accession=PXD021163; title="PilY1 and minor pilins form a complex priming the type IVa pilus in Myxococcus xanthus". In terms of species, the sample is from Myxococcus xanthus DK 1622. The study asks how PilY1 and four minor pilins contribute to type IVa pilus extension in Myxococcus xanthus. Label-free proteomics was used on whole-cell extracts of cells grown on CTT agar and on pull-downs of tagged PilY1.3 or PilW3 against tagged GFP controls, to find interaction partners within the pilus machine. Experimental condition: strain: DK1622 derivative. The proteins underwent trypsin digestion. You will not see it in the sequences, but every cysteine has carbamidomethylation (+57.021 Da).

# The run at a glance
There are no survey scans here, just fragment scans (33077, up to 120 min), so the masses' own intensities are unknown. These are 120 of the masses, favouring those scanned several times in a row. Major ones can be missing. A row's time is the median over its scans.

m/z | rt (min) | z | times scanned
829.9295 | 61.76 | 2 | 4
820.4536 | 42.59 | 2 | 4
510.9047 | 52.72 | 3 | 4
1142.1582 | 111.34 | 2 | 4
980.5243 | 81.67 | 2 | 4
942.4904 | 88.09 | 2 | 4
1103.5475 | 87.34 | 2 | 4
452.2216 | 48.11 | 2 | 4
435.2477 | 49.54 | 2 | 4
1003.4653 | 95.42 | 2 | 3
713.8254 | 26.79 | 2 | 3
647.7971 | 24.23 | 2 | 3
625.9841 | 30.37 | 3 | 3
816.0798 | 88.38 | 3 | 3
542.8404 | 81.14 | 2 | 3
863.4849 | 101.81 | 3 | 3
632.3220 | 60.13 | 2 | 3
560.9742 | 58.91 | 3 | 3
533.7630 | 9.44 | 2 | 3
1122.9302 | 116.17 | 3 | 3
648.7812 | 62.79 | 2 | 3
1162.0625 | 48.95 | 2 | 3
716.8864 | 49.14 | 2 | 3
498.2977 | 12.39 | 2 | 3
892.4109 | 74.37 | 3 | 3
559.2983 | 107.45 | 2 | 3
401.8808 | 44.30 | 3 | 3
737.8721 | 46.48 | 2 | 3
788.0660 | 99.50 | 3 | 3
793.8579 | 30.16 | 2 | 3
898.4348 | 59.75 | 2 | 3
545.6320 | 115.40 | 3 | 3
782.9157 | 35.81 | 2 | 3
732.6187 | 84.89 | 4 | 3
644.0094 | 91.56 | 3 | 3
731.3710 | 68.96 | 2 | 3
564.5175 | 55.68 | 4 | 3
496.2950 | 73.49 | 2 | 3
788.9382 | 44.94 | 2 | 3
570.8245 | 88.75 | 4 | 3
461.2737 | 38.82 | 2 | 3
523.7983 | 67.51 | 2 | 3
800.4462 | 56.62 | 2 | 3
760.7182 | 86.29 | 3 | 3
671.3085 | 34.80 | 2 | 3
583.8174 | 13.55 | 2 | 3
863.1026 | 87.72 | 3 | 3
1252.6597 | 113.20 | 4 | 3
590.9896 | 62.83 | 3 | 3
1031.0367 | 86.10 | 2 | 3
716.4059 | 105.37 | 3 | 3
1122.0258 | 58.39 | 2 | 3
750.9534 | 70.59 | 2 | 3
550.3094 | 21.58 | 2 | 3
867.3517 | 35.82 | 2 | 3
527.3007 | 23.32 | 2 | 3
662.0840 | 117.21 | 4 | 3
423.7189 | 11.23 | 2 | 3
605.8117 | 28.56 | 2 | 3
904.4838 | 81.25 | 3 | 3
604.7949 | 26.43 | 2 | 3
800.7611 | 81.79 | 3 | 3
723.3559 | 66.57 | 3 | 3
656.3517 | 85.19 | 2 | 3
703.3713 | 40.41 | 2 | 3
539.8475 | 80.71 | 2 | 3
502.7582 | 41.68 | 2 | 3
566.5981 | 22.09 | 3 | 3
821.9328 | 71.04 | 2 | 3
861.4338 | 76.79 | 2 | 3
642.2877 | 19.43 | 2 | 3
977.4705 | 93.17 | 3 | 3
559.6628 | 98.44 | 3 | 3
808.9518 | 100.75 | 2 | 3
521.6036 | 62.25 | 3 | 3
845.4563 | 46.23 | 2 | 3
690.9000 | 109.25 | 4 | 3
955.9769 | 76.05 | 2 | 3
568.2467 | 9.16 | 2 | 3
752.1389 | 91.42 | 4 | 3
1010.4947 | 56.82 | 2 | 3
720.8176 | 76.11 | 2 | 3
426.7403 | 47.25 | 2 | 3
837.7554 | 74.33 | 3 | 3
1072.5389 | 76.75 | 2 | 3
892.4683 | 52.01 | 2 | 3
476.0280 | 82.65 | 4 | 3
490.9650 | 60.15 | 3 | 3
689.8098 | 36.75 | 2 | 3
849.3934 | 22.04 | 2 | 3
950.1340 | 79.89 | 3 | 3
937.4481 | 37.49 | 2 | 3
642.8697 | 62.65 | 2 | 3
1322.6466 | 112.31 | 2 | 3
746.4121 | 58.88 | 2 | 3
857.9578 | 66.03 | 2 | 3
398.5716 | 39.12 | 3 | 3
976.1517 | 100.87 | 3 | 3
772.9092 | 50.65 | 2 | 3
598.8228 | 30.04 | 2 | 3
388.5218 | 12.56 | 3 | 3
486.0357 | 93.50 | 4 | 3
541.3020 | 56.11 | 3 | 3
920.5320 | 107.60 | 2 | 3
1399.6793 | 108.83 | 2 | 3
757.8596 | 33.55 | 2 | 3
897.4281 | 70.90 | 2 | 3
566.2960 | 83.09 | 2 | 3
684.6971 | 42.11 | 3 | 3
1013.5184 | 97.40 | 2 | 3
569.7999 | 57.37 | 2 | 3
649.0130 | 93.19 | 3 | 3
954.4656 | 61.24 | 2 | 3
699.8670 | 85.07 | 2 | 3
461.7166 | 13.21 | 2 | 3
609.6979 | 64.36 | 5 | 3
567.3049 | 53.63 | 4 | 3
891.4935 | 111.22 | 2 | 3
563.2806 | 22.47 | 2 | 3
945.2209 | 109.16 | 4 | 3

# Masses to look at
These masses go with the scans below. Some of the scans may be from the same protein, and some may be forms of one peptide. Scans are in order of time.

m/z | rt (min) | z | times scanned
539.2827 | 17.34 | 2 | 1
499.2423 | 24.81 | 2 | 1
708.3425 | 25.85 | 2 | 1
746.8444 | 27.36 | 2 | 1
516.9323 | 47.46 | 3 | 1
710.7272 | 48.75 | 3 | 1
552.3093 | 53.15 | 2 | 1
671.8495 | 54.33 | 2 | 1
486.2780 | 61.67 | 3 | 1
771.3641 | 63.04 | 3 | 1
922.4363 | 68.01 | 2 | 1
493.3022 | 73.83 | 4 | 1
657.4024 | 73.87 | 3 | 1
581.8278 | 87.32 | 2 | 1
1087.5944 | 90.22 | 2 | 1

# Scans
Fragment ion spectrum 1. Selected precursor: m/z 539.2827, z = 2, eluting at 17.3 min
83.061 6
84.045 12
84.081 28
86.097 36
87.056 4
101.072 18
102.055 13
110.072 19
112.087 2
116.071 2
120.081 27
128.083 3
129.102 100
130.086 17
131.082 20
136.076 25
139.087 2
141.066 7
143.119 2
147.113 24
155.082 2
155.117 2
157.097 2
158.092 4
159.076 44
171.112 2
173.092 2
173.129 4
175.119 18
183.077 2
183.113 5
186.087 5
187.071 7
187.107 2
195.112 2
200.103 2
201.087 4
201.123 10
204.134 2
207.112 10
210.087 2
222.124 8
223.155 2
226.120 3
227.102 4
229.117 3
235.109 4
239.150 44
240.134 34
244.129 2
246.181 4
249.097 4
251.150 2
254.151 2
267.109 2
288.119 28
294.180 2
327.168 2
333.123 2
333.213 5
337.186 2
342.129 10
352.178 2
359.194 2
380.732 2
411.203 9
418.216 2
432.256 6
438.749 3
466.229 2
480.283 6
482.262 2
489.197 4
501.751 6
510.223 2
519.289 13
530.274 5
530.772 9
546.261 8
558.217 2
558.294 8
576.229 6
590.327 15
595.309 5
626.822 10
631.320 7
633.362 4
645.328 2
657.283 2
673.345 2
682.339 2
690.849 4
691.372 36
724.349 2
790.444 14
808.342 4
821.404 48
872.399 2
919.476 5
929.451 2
Ion assignments: y1 +R at 175.119, y4 +GSI at 432.256, y5 +S at 519.289, y6 +A at 590.327, y7 +T at 691.372, y8 +V at 790.444, y9 +E at 919.476, b2 +SA at 159.076, b3 +E at 288.119, y1-NH3 at 158.092, y7-H2O^2 at 337.186, b2-H2O at 141.066, a2 at 131.082, prec-H2O^2 at 530.274, prec-NH3^2 at 530.772, int. VTAS at 359.194, immonium E-H2O at 84.045, immonium L/I at 86.097, immonium E at 102.055, immonium R-NH3 at 112.087
Interpretation: SAEVTASGSIR
Match probability: 0.95
Not ruled out: none in contention
Looks chimeric with: QKPEDFSVK/2 at m/z 539.28, with y1 at 147.113, y2 at 246.181, y3 at 333.213, y4 at 480.283, y5 at 595.309, y6 at 724.349, y7 at 821.404

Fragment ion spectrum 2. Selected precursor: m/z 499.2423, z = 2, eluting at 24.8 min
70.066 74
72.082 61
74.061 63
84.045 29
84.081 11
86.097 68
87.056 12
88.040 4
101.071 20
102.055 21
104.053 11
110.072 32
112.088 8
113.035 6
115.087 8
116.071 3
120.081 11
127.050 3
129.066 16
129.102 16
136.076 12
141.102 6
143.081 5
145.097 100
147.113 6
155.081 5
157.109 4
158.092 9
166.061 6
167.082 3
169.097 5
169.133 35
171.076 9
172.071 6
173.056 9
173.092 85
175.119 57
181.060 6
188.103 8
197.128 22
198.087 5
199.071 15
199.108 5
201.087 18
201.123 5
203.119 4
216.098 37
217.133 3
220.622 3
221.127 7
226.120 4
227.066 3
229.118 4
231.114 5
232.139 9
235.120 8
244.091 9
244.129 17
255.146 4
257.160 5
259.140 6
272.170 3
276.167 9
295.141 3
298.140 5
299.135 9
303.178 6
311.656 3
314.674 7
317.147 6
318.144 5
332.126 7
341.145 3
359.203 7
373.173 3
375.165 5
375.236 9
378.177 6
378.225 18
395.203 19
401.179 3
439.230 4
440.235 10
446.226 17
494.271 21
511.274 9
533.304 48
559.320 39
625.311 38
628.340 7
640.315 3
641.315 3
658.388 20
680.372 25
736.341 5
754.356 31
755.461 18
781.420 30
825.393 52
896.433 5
Ion assignments: y1 +R at 175.119, y2 +G at 232.139, y3 +Y at 395.203, y4 +V at 494.271, y5 +M at 625.311, y6 +E at 754.356, y7 +A at 825.393, y8 +A at 896.433, b2 +TA at 173.092, b3 +A at 244.129, b4 +E at 373.173, y1-H2O at 157.109, y1-NH3 at 158.092, y3-NH3 at 378.177, y6-H2O at 736.341, b2-H2O at 155.081, b3-H2O at 226.120, a1 at 74.061, a2 at 145.097, int. AEM at 332.126, immonium V at 72.082, immonium E-H2O at 84.045, immonium E at 102.055, immonium M at 104.053, immonium R-NH3 at 112.088, immonium Y at 136.076
Interpretation: TAAEMVYGR
Match probability: 0.99
Not ruled out: none in contention
Looks chimeric with: TNTFSAVTR/2 at m/z 498.76, with b2 at 216.098, y2 at 276.167, b3 at 317.147, y3 at 375.236, y5 at 533.304, y6 at 680.372, y7 at 781.420

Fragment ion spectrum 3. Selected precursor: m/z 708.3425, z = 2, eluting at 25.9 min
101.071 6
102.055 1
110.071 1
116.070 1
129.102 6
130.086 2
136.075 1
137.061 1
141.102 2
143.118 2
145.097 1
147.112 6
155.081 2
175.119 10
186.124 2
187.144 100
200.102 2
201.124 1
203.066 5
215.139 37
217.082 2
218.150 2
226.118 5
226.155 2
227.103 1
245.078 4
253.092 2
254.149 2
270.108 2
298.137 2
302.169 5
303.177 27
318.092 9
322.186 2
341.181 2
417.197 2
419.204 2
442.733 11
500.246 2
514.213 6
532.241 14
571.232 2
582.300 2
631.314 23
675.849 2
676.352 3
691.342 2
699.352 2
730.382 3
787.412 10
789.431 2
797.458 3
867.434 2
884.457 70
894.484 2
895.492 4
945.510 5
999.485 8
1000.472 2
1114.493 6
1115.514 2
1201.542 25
Ion assignments: y1 +R at 175.119, y2 +Q at 303.177, y4 +ND at 532.241, y5 +V at 631.314, y6 +V at 730.382, y7 +G at 787.412, y8 +P at 884.457, y8^2 at 442.733, y9 +D at 999.485, y9^2 at 500.246, y11 +SD at 1201.542, b2 +TL at 215.139, b3 +S at 302.169, b4 +D at 417.197, y8-NH3 at 867.434, b5-H2O at 514.213, a2 at 187.144, int. PG at 155.081, int. LS at 201.124, int. SD at 203.066, int. PGV at 254.149, int. DPG at 270.108, int. SDD at 318.092, immonium Q at 101.071
Interpretation: TLSDDPGVVNDQR
Match probability: 0.99
Not ruled out: none in contention

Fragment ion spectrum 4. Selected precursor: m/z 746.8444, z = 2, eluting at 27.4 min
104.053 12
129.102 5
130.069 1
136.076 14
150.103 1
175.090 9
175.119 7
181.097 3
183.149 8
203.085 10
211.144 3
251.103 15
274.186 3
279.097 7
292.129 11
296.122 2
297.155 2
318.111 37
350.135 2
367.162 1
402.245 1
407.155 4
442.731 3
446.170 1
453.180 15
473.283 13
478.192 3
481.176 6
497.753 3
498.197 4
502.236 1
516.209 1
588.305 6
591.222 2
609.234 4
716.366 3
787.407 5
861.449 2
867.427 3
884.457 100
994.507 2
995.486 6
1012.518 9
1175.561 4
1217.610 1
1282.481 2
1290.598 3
Ion assignments: y1 +R at 175.119, y2 +V at 274.186, y3 +Q at 402.245, y4 +A at 473.283, y5 +D at 588.305, y6 +Q at 716.366, y7 +A at 787.407, y8 +P at 884.457, y8^2 at 442.731, y9 +Q at 1012.518, y11 +DY at 1290.598, b2 +MA at 203.085, b3 +D at 318.111, b4 +Y at 481.176, b5 +Q at 609.234, y8-NH3 at 867.427, y9-H2O at 994.507, y9-NH3 at 995.486, y9-H2O^2 at 497.753, b5-H2O at 591.222, a2 at 175.090, a4 at 453.180, int. DY-CO at 251.103, int. DY at 279.097, int. YQ at 292.129, int. QPA at 297.155, int. ADY at 350.135, int. DYQ at 407.155, int. ADYQ at 478.192, immonium M at 104.053, immonium Y at 136.076
Interpretation: MADYQPAQDAQVR
Match probability: 0.99
Not ruled out: none in contention

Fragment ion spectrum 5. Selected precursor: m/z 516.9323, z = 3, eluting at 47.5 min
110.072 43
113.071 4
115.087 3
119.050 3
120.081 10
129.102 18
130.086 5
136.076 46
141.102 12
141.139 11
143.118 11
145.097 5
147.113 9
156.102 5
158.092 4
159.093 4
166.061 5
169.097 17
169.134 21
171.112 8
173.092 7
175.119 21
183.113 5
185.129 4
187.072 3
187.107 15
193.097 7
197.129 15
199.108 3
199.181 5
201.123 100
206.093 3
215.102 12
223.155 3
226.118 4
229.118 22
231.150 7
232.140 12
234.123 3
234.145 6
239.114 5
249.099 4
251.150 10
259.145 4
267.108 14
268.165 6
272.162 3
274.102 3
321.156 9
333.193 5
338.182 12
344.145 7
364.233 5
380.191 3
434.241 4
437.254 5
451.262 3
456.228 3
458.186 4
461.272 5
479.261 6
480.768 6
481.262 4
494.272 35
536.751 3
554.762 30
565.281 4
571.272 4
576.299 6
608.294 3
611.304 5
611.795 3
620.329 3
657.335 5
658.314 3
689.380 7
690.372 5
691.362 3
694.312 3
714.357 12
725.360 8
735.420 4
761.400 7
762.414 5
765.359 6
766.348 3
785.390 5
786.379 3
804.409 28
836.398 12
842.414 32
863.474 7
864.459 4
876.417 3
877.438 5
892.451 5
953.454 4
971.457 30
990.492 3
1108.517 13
Ion assignments: y1 +R at 175.119, y2 +Y at 338.182, y3 +V at 437.254, y4 +G at 494.272, y5 +Y at 657.335, y6 +G at 714.357, y7 +A at 785.390, y8 +G at 842.414, y9 +E at 971.457, y10 +H at 1108.517, y10^2 at 554.762, y11^2 +I at 611.304, y13^2 +DI at 725.360, b2 +VD at 215.102, b9 at 892.451, y1-NH3 at 158.092, y2-NH3 at 321.156, y9-H2O at 953.454, a2 at 187.107, a9 at 864.459, int. IIH at 364.233, int. IHE at 380.191, int. DIIH at 479.261, immonium H at 110.072, immonium Y at 136.076
Interpretation: VDIIHEGAGYGVYR
Match probability: 0.99
Not ruled out: none in contention

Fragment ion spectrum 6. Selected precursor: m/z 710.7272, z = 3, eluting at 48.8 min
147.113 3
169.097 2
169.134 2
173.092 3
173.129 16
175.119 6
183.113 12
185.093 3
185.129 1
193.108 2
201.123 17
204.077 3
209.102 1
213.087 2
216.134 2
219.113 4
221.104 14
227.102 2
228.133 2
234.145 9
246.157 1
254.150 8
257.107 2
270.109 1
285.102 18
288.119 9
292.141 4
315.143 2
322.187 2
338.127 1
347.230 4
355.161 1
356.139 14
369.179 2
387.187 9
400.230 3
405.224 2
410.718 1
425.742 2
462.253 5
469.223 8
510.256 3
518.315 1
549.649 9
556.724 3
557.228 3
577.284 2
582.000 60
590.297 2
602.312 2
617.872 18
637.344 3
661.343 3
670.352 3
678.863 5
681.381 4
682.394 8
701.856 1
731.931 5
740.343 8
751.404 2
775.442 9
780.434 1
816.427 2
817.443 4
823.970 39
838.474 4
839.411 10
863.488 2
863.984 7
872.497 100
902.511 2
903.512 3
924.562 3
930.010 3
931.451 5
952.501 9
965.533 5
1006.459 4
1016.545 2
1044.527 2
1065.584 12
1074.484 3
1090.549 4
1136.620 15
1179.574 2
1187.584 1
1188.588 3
Ion assignments: y1 +R at 175.119, y2 +A at 246.157, y9 at 924.562, y12^2 +PGR at 617.872, y13^2 +E at 682.394, y14^2 +V at 731.931, y15^2 +S at 775.442, y16^2 +P at 823.970, y17^2 +P at 872.497, y18^2 +D at 930.010, y19^2 +A at 965.533, b2 +VT at 201.123, b4 +AD at 387.187, y17-H2O^2 at 863.488, y17-NH3^2 at 863.984, b2-H2O at 183.113, b3-H2O at 254.150, b4-H2O at 369.179, a2 at 173.129, int. TA at 173.092, int. PS at 185.093, int. DP at 213.087, int. EP at 227.102, int. VQ at 228.133, int. TAD-H2O at 270.109, int. TAD at 288.119, int. PPSVE at 510.256
Interpretation: VTADPPSVEPGRPVGVVVQAR
Match probability: 0.99
Not ruled out: none in contention
Looks chimeric with: M[+15.9949]HALIVYDDLSK/2 at m/z 710.86, with y1 at 147.113, y2 at 234.145, b2 at 285.102, y3 at 347.230, b3 at 356.139, y4 at 462.253, b4 at 469.223, y5 at 577.284, y6 at 740.343, y7 at 839.411, y8 at 952.501, y9 at 1065.584, y10 at 1136.620, b10 at 1187.584

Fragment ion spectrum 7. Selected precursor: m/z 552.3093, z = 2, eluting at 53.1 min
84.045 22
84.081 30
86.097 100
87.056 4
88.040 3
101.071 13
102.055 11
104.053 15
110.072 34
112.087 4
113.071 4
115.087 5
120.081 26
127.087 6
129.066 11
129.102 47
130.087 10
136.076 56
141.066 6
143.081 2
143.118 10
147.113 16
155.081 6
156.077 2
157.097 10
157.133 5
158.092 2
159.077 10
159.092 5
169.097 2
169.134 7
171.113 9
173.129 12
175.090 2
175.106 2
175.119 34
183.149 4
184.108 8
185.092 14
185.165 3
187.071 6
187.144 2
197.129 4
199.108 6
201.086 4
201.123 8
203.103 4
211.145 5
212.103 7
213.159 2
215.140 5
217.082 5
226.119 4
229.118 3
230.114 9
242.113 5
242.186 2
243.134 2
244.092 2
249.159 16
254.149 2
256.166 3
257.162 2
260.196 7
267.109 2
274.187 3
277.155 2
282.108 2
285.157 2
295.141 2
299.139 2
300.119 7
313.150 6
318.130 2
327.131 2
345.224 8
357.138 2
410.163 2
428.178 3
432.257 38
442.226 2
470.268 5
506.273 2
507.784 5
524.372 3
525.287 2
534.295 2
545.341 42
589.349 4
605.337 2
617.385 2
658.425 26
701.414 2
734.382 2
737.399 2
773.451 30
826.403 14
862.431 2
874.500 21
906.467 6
Ion assignments: y1 +R at 175.119, y2 +V at 274.187, y3 +A at 345.224, y4 +S at 432.257, y5 +L at 545.341, y6 +L at 658.425, y7 +D at 773.451, y8 +T at 874.500, b2 +AG at 129.066, b3 +T at 230.114, y1-NH3 at 158.092, y2-NH3 at 257.162, y10-H2O^2 at 507.784, b3-H2O at 212.103, b4-H2O at 313.150, b5-H2O at 428.178, a2 at 101.071, int. TTD-H2O at 300.119, int. TTD at 318.130, immonium L/I at 86.097, immonium D at 88.040, immonium R-NH3 at 112.087
Interpretation: AGTTDLLSAVR
Match probability: 0.99
Not ruled out: none in contention

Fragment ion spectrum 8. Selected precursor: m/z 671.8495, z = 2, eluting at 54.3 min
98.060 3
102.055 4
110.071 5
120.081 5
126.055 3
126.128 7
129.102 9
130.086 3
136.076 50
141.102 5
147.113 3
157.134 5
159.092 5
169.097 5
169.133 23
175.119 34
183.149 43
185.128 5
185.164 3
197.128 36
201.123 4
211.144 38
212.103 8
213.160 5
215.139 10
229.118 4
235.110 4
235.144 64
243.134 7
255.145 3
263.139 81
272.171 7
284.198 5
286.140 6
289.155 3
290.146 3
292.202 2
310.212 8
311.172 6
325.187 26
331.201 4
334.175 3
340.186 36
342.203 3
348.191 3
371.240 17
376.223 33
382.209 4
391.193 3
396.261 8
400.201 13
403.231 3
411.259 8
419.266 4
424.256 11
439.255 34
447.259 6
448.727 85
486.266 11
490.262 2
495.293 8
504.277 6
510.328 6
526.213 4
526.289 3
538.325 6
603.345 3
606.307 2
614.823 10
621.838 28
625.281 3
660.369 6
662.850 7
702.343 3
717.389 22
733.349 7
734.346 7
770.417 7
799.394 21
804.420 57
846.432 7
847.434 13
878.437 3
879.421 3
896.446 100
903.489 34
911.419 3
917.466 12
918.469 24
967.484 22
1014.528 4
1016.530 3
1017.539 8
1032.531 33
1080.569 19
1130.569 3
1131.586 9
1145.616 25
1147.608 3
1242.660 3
Ion assignments: y1 +R at 175.119, y2 +P at 272.171, y3 +V at 371.240, y4 +D at 486.266, y6 +TD at 702.343, y7 +P at 799.394, y7^2 at 400.201, y8 +P at 896.446, y8^2 at 448.727, y9 +A at 967.484, y10 +L at 1080.569, b2 +YV at 263.139, b3 +L at 376.223, b4 +A at 447.259, y2-NH3 at 255.145, y7-H2O^2 at 391.193, y8-H2O at 878.437, y8-NH3 at 879.421, a2 at 235.144, a4 at 419.266, prec-H2O^2 at 662.850, int. AP-CO at 141.102, int. LA-CO at 157.134, int. AP at 169.097, int. LA at 185.128, int. VL-CO at 185.164, int. VL at 213.160, int. VLA at 284.198, int. PPTDD at 526.213, int. PPTDDV at 625.281, immonium Y at 136.076
Interpretation: YVLAPPTDDVPR
Match probability: 0.90
Not ruled out: none in contention
Looks chimeric with: VPLEVSGGVTLDR/2 at m/z 671.37, with b2 at 197.128, y2 at 290.146, b3 at 310.212, y3 at 403.231, b4 at 439.255, y4 at 504.277, b5 at 538.325, y5 at 603.345, y6 at 660.369, y7 at 717.389, y8 at 804.420, y9 at 903.489, y10 at 1032.531, y11 at 1145.616, y12 at 1242.660

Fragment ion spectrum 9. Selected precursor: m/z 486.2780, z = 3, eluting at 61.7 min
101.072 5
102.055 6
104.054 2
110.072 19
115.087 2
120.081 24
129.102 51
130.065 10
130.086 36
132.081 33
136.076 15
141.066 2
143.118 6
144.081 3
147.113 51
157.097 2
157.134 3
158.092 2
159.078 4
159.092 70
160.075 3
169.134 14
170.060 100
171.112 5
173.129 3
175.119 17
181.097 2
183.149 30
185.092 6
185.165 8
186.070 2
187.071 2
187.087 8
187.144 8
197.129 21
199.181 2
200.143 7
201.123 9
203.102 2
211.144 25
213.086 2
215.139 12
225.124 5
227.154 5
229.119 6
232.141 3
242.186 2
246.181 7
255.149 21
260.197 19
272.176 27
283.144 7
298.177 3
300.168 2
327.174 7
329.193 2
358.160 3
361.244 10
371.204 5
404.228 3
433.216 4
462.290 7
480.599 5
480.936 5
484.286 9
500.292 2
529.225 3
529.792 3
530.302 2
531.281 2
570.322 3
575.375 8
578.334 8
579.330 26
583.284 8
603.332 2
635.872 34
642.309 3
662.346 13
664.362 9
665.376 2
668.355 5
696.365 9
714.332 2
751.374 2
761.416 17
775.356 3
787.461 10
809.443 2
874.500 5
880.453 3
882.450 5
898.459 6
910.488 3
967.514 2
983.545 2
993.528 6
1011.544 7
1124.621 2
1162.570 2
Ion assignments: y1 +K at 147.113, y2 +L at 260.197, y3 +T at 361.244, y4 +T at 462.290, y5 +L at 575.375, y7 +PD at 787.461, y9^2 +RD at 529.792, y10^2 +V at 579.330, y11^2 +L at 635.872, b2 +WL at 300.168, b7 at 882.450, y1-H2O at 129.102, y1-NH3 at 130.086, y2-H2O at 242.186, y10-H2O^2 at 570.322, b5-NH3^2 at 327.174, b7-NH3^2 at 433.216, a2 at 272.176, prec-NH3^3 at 480.599, int. VRD at 371.204, int. LVRD at 484.286, immonium W at 159.092, prec-NH3^3+i at 480.936
Interpretation: WLVRDPDLTTLK
Match probability: 0.99
Not ruled out: none in contention

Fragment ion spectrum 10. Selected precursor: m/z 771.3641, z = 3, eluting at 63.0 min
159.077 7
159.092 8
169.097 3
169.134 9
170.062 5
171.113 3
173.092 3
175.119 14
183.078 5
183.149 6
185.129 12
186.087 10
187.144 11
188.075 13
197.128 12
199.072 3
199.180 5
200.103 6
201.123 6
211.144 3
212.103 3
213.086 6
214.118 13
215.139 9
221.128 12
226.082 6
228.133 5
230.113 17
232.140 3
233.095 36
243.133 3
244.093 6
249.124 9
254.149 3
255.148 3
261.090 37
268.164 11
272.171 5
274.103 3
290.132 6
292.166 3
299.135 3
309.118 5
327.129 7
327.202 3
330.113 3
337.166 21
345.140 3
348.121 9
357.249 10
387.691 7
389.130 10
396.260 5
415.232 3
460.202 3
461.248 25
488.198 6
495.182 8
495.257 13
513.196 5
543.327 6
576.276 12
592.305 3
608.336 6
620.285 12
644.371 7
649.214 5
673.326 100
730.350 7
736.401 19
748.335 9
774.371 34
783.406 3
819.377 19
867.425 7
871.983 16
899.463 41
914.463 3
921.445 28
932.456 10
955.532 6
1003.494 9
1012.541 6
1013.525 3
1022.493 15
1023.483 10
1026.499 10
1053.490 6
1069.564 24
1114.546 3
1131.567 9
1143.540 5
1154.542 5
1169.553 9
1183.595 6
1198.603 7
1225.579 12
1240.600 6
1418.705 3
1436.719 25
Ion assignments: y1 +R at 175.119, y2 +G at 232.140, y4 +QT at 461.248, y5 +D at 576.276, y6 +P at 673.326, y6^2 at 337.166, y7 +T at 774.371, y7^2 at 387.691, y8 +F at 921.445, y9 +T at 1022.493, y10 +F at 1169.553, y11 +A at 1240.600, y13 +PV at 1436.719, y19^2 at 1026.499, b2 +ME at 261.090, b3 +S at 348.121, b6 +ADD at 649.214, b11 at 1143.540, y13-H2O at 1418.705, b3-H2O at 330.113, a2 at 233.095, int. SA at 159.077, int. PV-CO at 169.134, int. VA at 171.113, int. PV at 197.128, int. QT-H2O at 212.103, int. PD at 213.086, int. FT-CO at 221.128, int. QT at 230.113, int. DQ at 244.093, int. FT at 249.124, int. PVA at 268.164, int. SAD at 274.103, int. DQT-H2O at 327.129, int. DQT at 345.140, int. SADD at 389.130, int. KPVA at 396.260, int. PVAF at 415.232
Interpretation: MESADDVKPVAFTFTPDQTGR
Match probability: 0.99
Not ruled out: none in contention

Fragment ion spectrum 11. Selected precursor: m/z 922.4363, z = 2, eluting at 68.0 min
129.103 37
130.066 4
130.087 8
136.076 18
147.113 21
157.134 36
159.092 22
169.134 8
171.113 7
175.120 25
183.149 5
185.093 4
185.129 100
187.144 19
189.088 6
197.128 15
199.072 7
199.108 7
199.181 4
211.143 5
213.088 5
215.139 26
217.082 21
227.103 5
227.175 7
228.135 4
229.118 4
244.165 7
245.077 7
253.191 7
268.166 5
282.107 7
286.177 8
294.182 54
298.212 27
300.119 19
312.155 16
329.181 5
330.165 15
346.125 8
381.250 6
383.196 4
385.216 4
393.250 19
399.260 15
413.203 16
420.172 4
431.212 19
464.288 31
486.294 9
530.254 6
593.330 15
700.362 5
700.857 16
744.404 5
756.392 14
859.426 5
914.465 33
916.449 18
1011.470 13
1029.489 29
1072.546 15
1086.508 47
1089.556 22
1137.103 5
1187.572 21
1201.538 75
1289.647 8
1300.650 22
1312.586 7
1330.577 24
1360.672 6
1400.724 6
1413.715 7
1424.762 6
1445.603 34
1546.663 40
Ion assignments: y1 +K at 147.113, y2 +F at 294.182, y3 +V at 393.250, y4 +A at 464.288, y5 +E at 593.330, y6 +Y at 756.392, y8 +GT at 914.465, y9 +D at 1029.489, y10 +G at 1086.508, y11 +D at 1201.538, y12 +E at 1330.577, y13 +D at 1445.603, y14 +T at 1546.663, b2 +LA at 185.129, b3 +L at 298.212, b4 +T at 399.260, y1-H2O at 129.103, y1-NH3 at 130.087, y9-H2O at 1011.470, b4-H2O at 381.250, a2 at 157.134, int. AV at 171.113, int. LT-CO at 187.144, int. TD-CO at 189.088, int. LT-H2O at 197.128, int. TD-H2O at 199.072, int. LT at 215.139, int. TD at 217.082, int. DE at 245.077, int. ALT-H2O at 268.166, int. ALT at 286.177, int. LTD-H2O at 312.155, int. LTD at 330.165, int. TDE at 346.125, immonium Y at 136.076
Interpretation: LALTDEDGDGTYEAVFK
Match probability: 0.99
Not ruled out: none in contention

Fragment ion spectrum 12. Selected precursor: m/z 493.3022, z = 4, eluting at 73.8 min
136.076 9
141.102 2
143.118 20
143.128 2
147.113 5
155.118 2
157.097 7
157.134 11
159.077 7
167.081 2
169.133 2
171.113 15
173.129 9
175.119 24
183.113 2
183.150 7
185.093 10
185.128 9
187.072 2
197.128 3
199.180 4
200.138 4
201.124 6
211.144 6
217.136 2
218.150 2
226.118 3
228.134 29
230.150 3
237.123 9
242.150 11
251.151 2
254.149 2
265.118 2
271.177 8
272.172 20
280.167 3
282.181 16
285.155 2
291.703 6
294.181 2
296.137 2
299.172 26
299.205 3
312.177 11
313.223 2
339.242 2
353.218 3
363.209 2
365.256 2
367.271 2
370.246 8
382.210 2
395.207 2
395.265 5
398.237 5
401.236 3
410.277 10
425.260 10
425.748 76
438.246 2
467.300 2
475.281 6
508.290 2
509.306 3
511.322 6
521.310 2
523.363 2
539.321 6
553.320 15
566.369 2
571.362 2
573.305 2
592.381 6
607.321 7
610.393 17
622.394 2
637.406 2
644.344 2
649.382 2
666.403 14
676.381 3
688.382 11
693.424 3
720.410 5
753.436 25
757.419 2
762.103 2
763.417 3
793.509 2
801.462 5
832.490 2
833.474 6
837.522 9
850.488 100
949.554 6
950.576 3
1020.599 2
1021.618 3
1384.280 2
Ion assignments: y1 +R at 175.119, y2 +H at 312.177, y3 +I at 425.260, y4 +Q at 553.320, y5 +L at 666.403, y6 +S at 753.436, y7 +P at 850.488, y7^2 at 425.748, y8 +V at 949.554, y8^2 at 475.281, y9 +A at 1020.599, b2 +VT at 201.124, b6 at 610.393, b9 +LGG at 837.522, b11^2 +LA at 511.322, y5-NH3 at 649.382, b2-H2O at 183.113, b6-H2O at 592.381, a2 at 173.129, int. LG-CO at 143.118, int. PS-CO at 157.097, int. LA-CO at 157.134, int. PS-H2O at 167.081, int. VP-CO at 169.133, int. LG at 171.113, int. PL-CO at 183.150, int. PS at 185.093, int. LA at 185.128, int. VP at 197.128, int. PL at 211.144, int. LGG at 228.134, int. TK at 230.150, int. LQ at 242.150, int. IH at 251.151, int. PLA at 282.181, int. ALGG at 299.172, int. PLAL at 395.265, int. KPLA at 410.277, int. PLALGG at 509.306, int. PSLQI at 539.321, int. PSLQIH at 676.381
Interpretation: VTKPLALGGLAVPSLQIHR
Match probability: 0.99
Not ruled out: none in contention

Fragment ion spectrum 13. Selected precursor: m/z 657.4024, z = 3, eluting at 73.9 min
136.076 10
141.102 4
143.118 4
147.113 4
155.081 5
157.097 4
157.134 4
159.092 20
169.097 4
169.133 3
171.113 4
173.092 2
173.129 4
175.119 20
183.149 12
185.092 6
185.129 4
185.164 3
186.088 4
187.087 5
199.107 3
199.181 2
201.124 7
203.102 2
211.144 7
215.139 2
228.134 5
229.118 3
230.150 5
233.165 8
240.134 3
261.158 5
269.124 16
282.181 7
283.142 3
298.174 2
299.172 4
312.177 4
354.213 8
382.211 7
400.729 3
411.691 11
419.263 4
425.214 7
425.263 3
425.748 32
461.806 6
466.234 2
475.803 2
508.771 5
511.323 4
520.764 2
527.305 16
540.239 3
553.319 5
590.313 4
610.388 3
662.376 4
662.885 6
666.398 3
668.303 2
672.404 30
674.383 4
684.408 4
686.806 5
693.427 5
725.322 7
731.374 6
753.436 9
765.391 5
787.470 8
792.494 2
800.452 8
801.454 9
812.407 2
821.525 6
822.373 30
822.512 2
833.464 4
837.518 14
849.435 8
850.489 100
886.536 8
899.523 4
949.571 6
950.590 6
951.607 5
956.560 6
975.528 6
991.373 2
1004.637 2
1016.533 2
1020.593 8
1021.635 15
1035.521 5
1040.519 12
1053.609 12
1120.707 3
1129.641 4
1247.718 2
The same neutral mass as scan 12, in a different charge state and at about the same time. Recurring here: that scan's y2, y3, y4, y5, y6, y7, y7^2 and y9.
Ion assignments: y1 +R at 175.119, y2 +H at 312.177, y3 +I at 425.263, y4 +Q at 553.319, y5 +L at 666.398, y6 +S at 753.436, y7 +P at 850.489, y7^2 at 425.748, y9 +AV at 1020.593, y12 +GGL at 1247.718, b2 +VT at 201.124, b6 at 610.388, b9 +LGG at 837.518, b9^2 at 419.263, b10 +L at 950.590, b10^2 at 475.803, b11 +A at 1021.635, b11^2 at 511.323, b12 +V at 1120.707, y7-NH3 at 833.464, a2 at 173.129, int. LGG at 228.134, int. PLA at 282.181, int. PSL at 298.174, int. ALGG at 299.172
Interpretation: VTKPLALGGLAVPSLQIHR
Match probability: 0.99
Not ruled out: none in contention

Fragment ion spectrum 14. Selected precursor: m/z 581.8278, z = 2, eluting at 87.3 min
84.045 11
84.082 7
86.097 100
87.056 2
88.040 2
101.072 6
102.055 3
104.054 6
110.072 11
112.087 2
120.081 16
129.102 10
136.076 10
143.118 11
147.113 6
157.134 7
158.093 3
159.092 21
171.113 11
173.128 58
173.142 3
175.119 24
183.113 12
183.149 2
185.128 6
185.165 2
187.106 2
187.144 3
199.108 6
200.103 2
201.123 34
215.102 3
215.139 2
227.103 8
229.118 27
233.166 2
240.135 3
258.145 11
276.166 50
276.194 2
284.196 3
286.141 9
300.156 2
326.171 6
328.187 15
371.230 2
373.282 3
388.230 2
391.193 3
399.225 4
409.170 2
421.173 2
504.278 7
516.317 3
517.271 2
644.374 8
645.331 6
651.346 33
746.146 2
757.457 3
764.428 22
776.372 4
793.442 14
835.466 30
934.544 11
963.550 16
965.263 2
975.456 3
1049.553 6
Ion assignments: y1 +R at 175.119, y2 +T at 276.166, y3 +D at 391.193, y4 +L at 504.278, y5 +F at 651.346, y6 +L at 764.428, y7 +A at 835.466, y9 +DV at 1049.553, b2 +LD at 229.118, b3 +V at 328.187, b4 +A at 399.225, y1-NH3 at 158.093, a2 at 201.123, a4 at 371.230, int. VA-CO at 143.118, int. AL-CO at 157.134, int. VA at 171.113, int. AL at 185.128, int. DV-CO at 187.106, int. DV at 215.102, int. VAL at 284.196, int. DVA at 286.141, immonium L/I at 86.097, immonium D at 88.040, immonium R-NH3 at 112.087, immonium F at 120.081
Interpretation: LDVALFLDTR
Match probability: 0.99
Not ruled out: none in contention

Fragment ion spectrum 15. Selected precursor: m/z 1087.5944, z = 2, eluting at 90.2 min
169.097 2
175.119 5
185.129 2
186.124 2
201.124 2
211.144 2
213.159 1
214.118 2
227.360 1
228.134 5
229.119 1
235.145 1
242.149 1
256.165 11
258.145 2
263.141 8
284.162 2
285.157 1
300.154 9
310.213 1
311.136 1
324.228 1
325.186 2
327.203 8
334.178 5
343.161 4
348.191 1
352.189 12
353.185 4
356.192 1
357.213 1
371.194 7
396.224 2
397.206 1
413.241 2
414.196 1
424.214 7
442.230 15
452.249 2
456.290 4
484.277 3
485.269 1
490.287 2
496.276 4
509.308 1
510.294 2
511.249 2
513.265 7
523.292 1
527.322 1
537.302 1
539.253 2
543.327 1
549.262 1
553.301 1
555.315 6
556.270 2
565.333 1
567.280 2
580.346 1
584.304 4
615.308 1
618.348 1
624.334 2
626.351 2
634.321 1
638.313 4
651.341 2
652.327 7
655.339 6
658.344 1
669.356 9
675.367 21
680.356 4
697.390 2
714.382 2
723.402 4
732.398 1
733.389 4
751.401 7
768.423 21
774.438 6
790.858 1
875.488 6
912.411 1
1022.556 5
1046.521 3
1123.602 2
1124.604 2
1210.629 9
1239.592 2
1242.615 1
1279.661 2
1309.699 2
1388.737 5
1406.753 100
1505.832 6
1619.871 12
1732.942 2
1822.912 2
Ion assignments: y4 at 490.287, y5 +Q at 618.348, y6 +G at 675.367, y7 +V at 774.438, y8 +T at 875.488, y9 +F at 1022.556, y10 +T at 1123.602, y11 +S at 1210.629, y12 +V at 1309.699, y13 +P at 1406.753, y14 +V at 1505.832, y15 +N at 1619.871, y16 +L at 1732.942, b3 +AAL at 256.165, b4 +A at 327.203, b5 +D at 442.230, b6 +L at 555.315, b7 +N at 669.356, b8 +V at 768.423, y6-NH3 at 658.344, y10-H2O^2 at 553.301, y13-H2O at 1388.737, b5-H2O at 424.214, b6-H2O at 537.302, b7-H2O at 651.341, b7-NH3 at 652.327, b8-NH3 at 751.401, a6 at 527.322, int. AL at 185.129, int. NV-CO at 186.124, int. TV at 201.124, int. NV at 214.118, int. LN at 228.134, int. DL at 229.119, int. TVG at 258.145, int. PVS at 284.162, int. VGQ at 285.157, int. LAD at 300.154, int. DLN at 343.161, int. FTV at 348.191, int. ALAD at 371.194, int. LADL at 413.241, int. ADLN at 414.196, y10+i at 1124.604
Interpretation: AALADLNVPVSTFTVGQETLK
Match probability: 0.99
Not ruled out: none in contention

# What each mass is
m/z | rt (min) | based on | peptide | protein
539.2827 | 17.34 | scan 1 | SAEVTASGSIR | DUF4382 domain-containing protein (Q1D645)
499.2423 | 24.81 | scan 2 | TAAEMVYGR | dihydroneopterin aldolase (Q1CX80)
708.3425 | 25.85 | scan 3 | TLSDDPGVVNDQR | Putative glutamine amidotransferase domain-containing protein (Q1D023)
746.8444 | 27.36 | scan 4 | MADYQPAQDAQVR | Putative glutamine amidotransferase domain-containing protein (Q1D023)
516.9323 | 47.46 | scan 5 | VDIIHEGAGYGVYR | dihydroneopterin aldolase (Q1CX80)
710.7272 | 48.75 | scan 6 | VTADPPSVEPGRPVGVVVQAR | Putative glutamine amidotransferase domain-containing protein (Q1D023)
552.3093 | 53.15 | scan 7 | AGTTDLLSAVR | Putative glutamine amidotransferase domain-containing protein (Q1D023)
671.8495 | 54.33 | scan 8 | YVLAPPTDDVPR | dihydroneopterin aldolase (Q1CX80)
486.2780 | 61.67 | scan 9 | WLVRDPDLTTLK | Putative glutamine amidotransferase domain-containing protein (Q1D023)
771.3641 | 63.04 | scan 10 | MESADDVKPVAFTFTPDQTGR | Putative glutamine amidotransferase domain-containing protein (Q1D023)
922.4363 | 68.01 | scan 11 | LALTDEDGDGTYEAVFK | DUF4382 domain-containing protein (Q1D645)
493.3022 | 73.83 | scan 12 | VTKPLALGGLAVPSLQIHR | dihydroneopterin aldolase (Q1CX80)
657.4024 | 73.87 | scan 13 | VTKPLALGGLAVPSLQIHR | dihydroneopterin aldolase (Q1CX80)
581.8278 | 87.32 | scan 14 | LDVALFLDTR | dihydroneopterin aldolase (Q1CX80)
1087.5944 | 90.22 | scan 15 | AALADLNVPVSTFTVGQETLK | Putative glutamine amidotransferase domain-containing protein (Q1D023)

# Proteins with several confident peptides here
- Scans 1 and 11: 2 peptides of DUF4382 domain-containing protein (MXAN_3691, Q1D645). These scans cover residues 241-251 and 289-305 of its 354 residues.
- Scans 2, 5, 8, 12, 13 and 14: 5 peptides of dihydroneopterin aldolase (MXAN_6878, Q1CX80). These scans cover residues 49-58, 101-112, 122-149 and 157-170 of its 279 residues.
- Scans 3, 4, 6, 7, 9, 10 and 15: 7 peptides of Putative glutamine amidotransferase domain-containing protein (MXAN_5863, Q1D023). These scans cover residues 152-162, 199-219, 272-292, 360-372 and 571-616 of its 759 residues.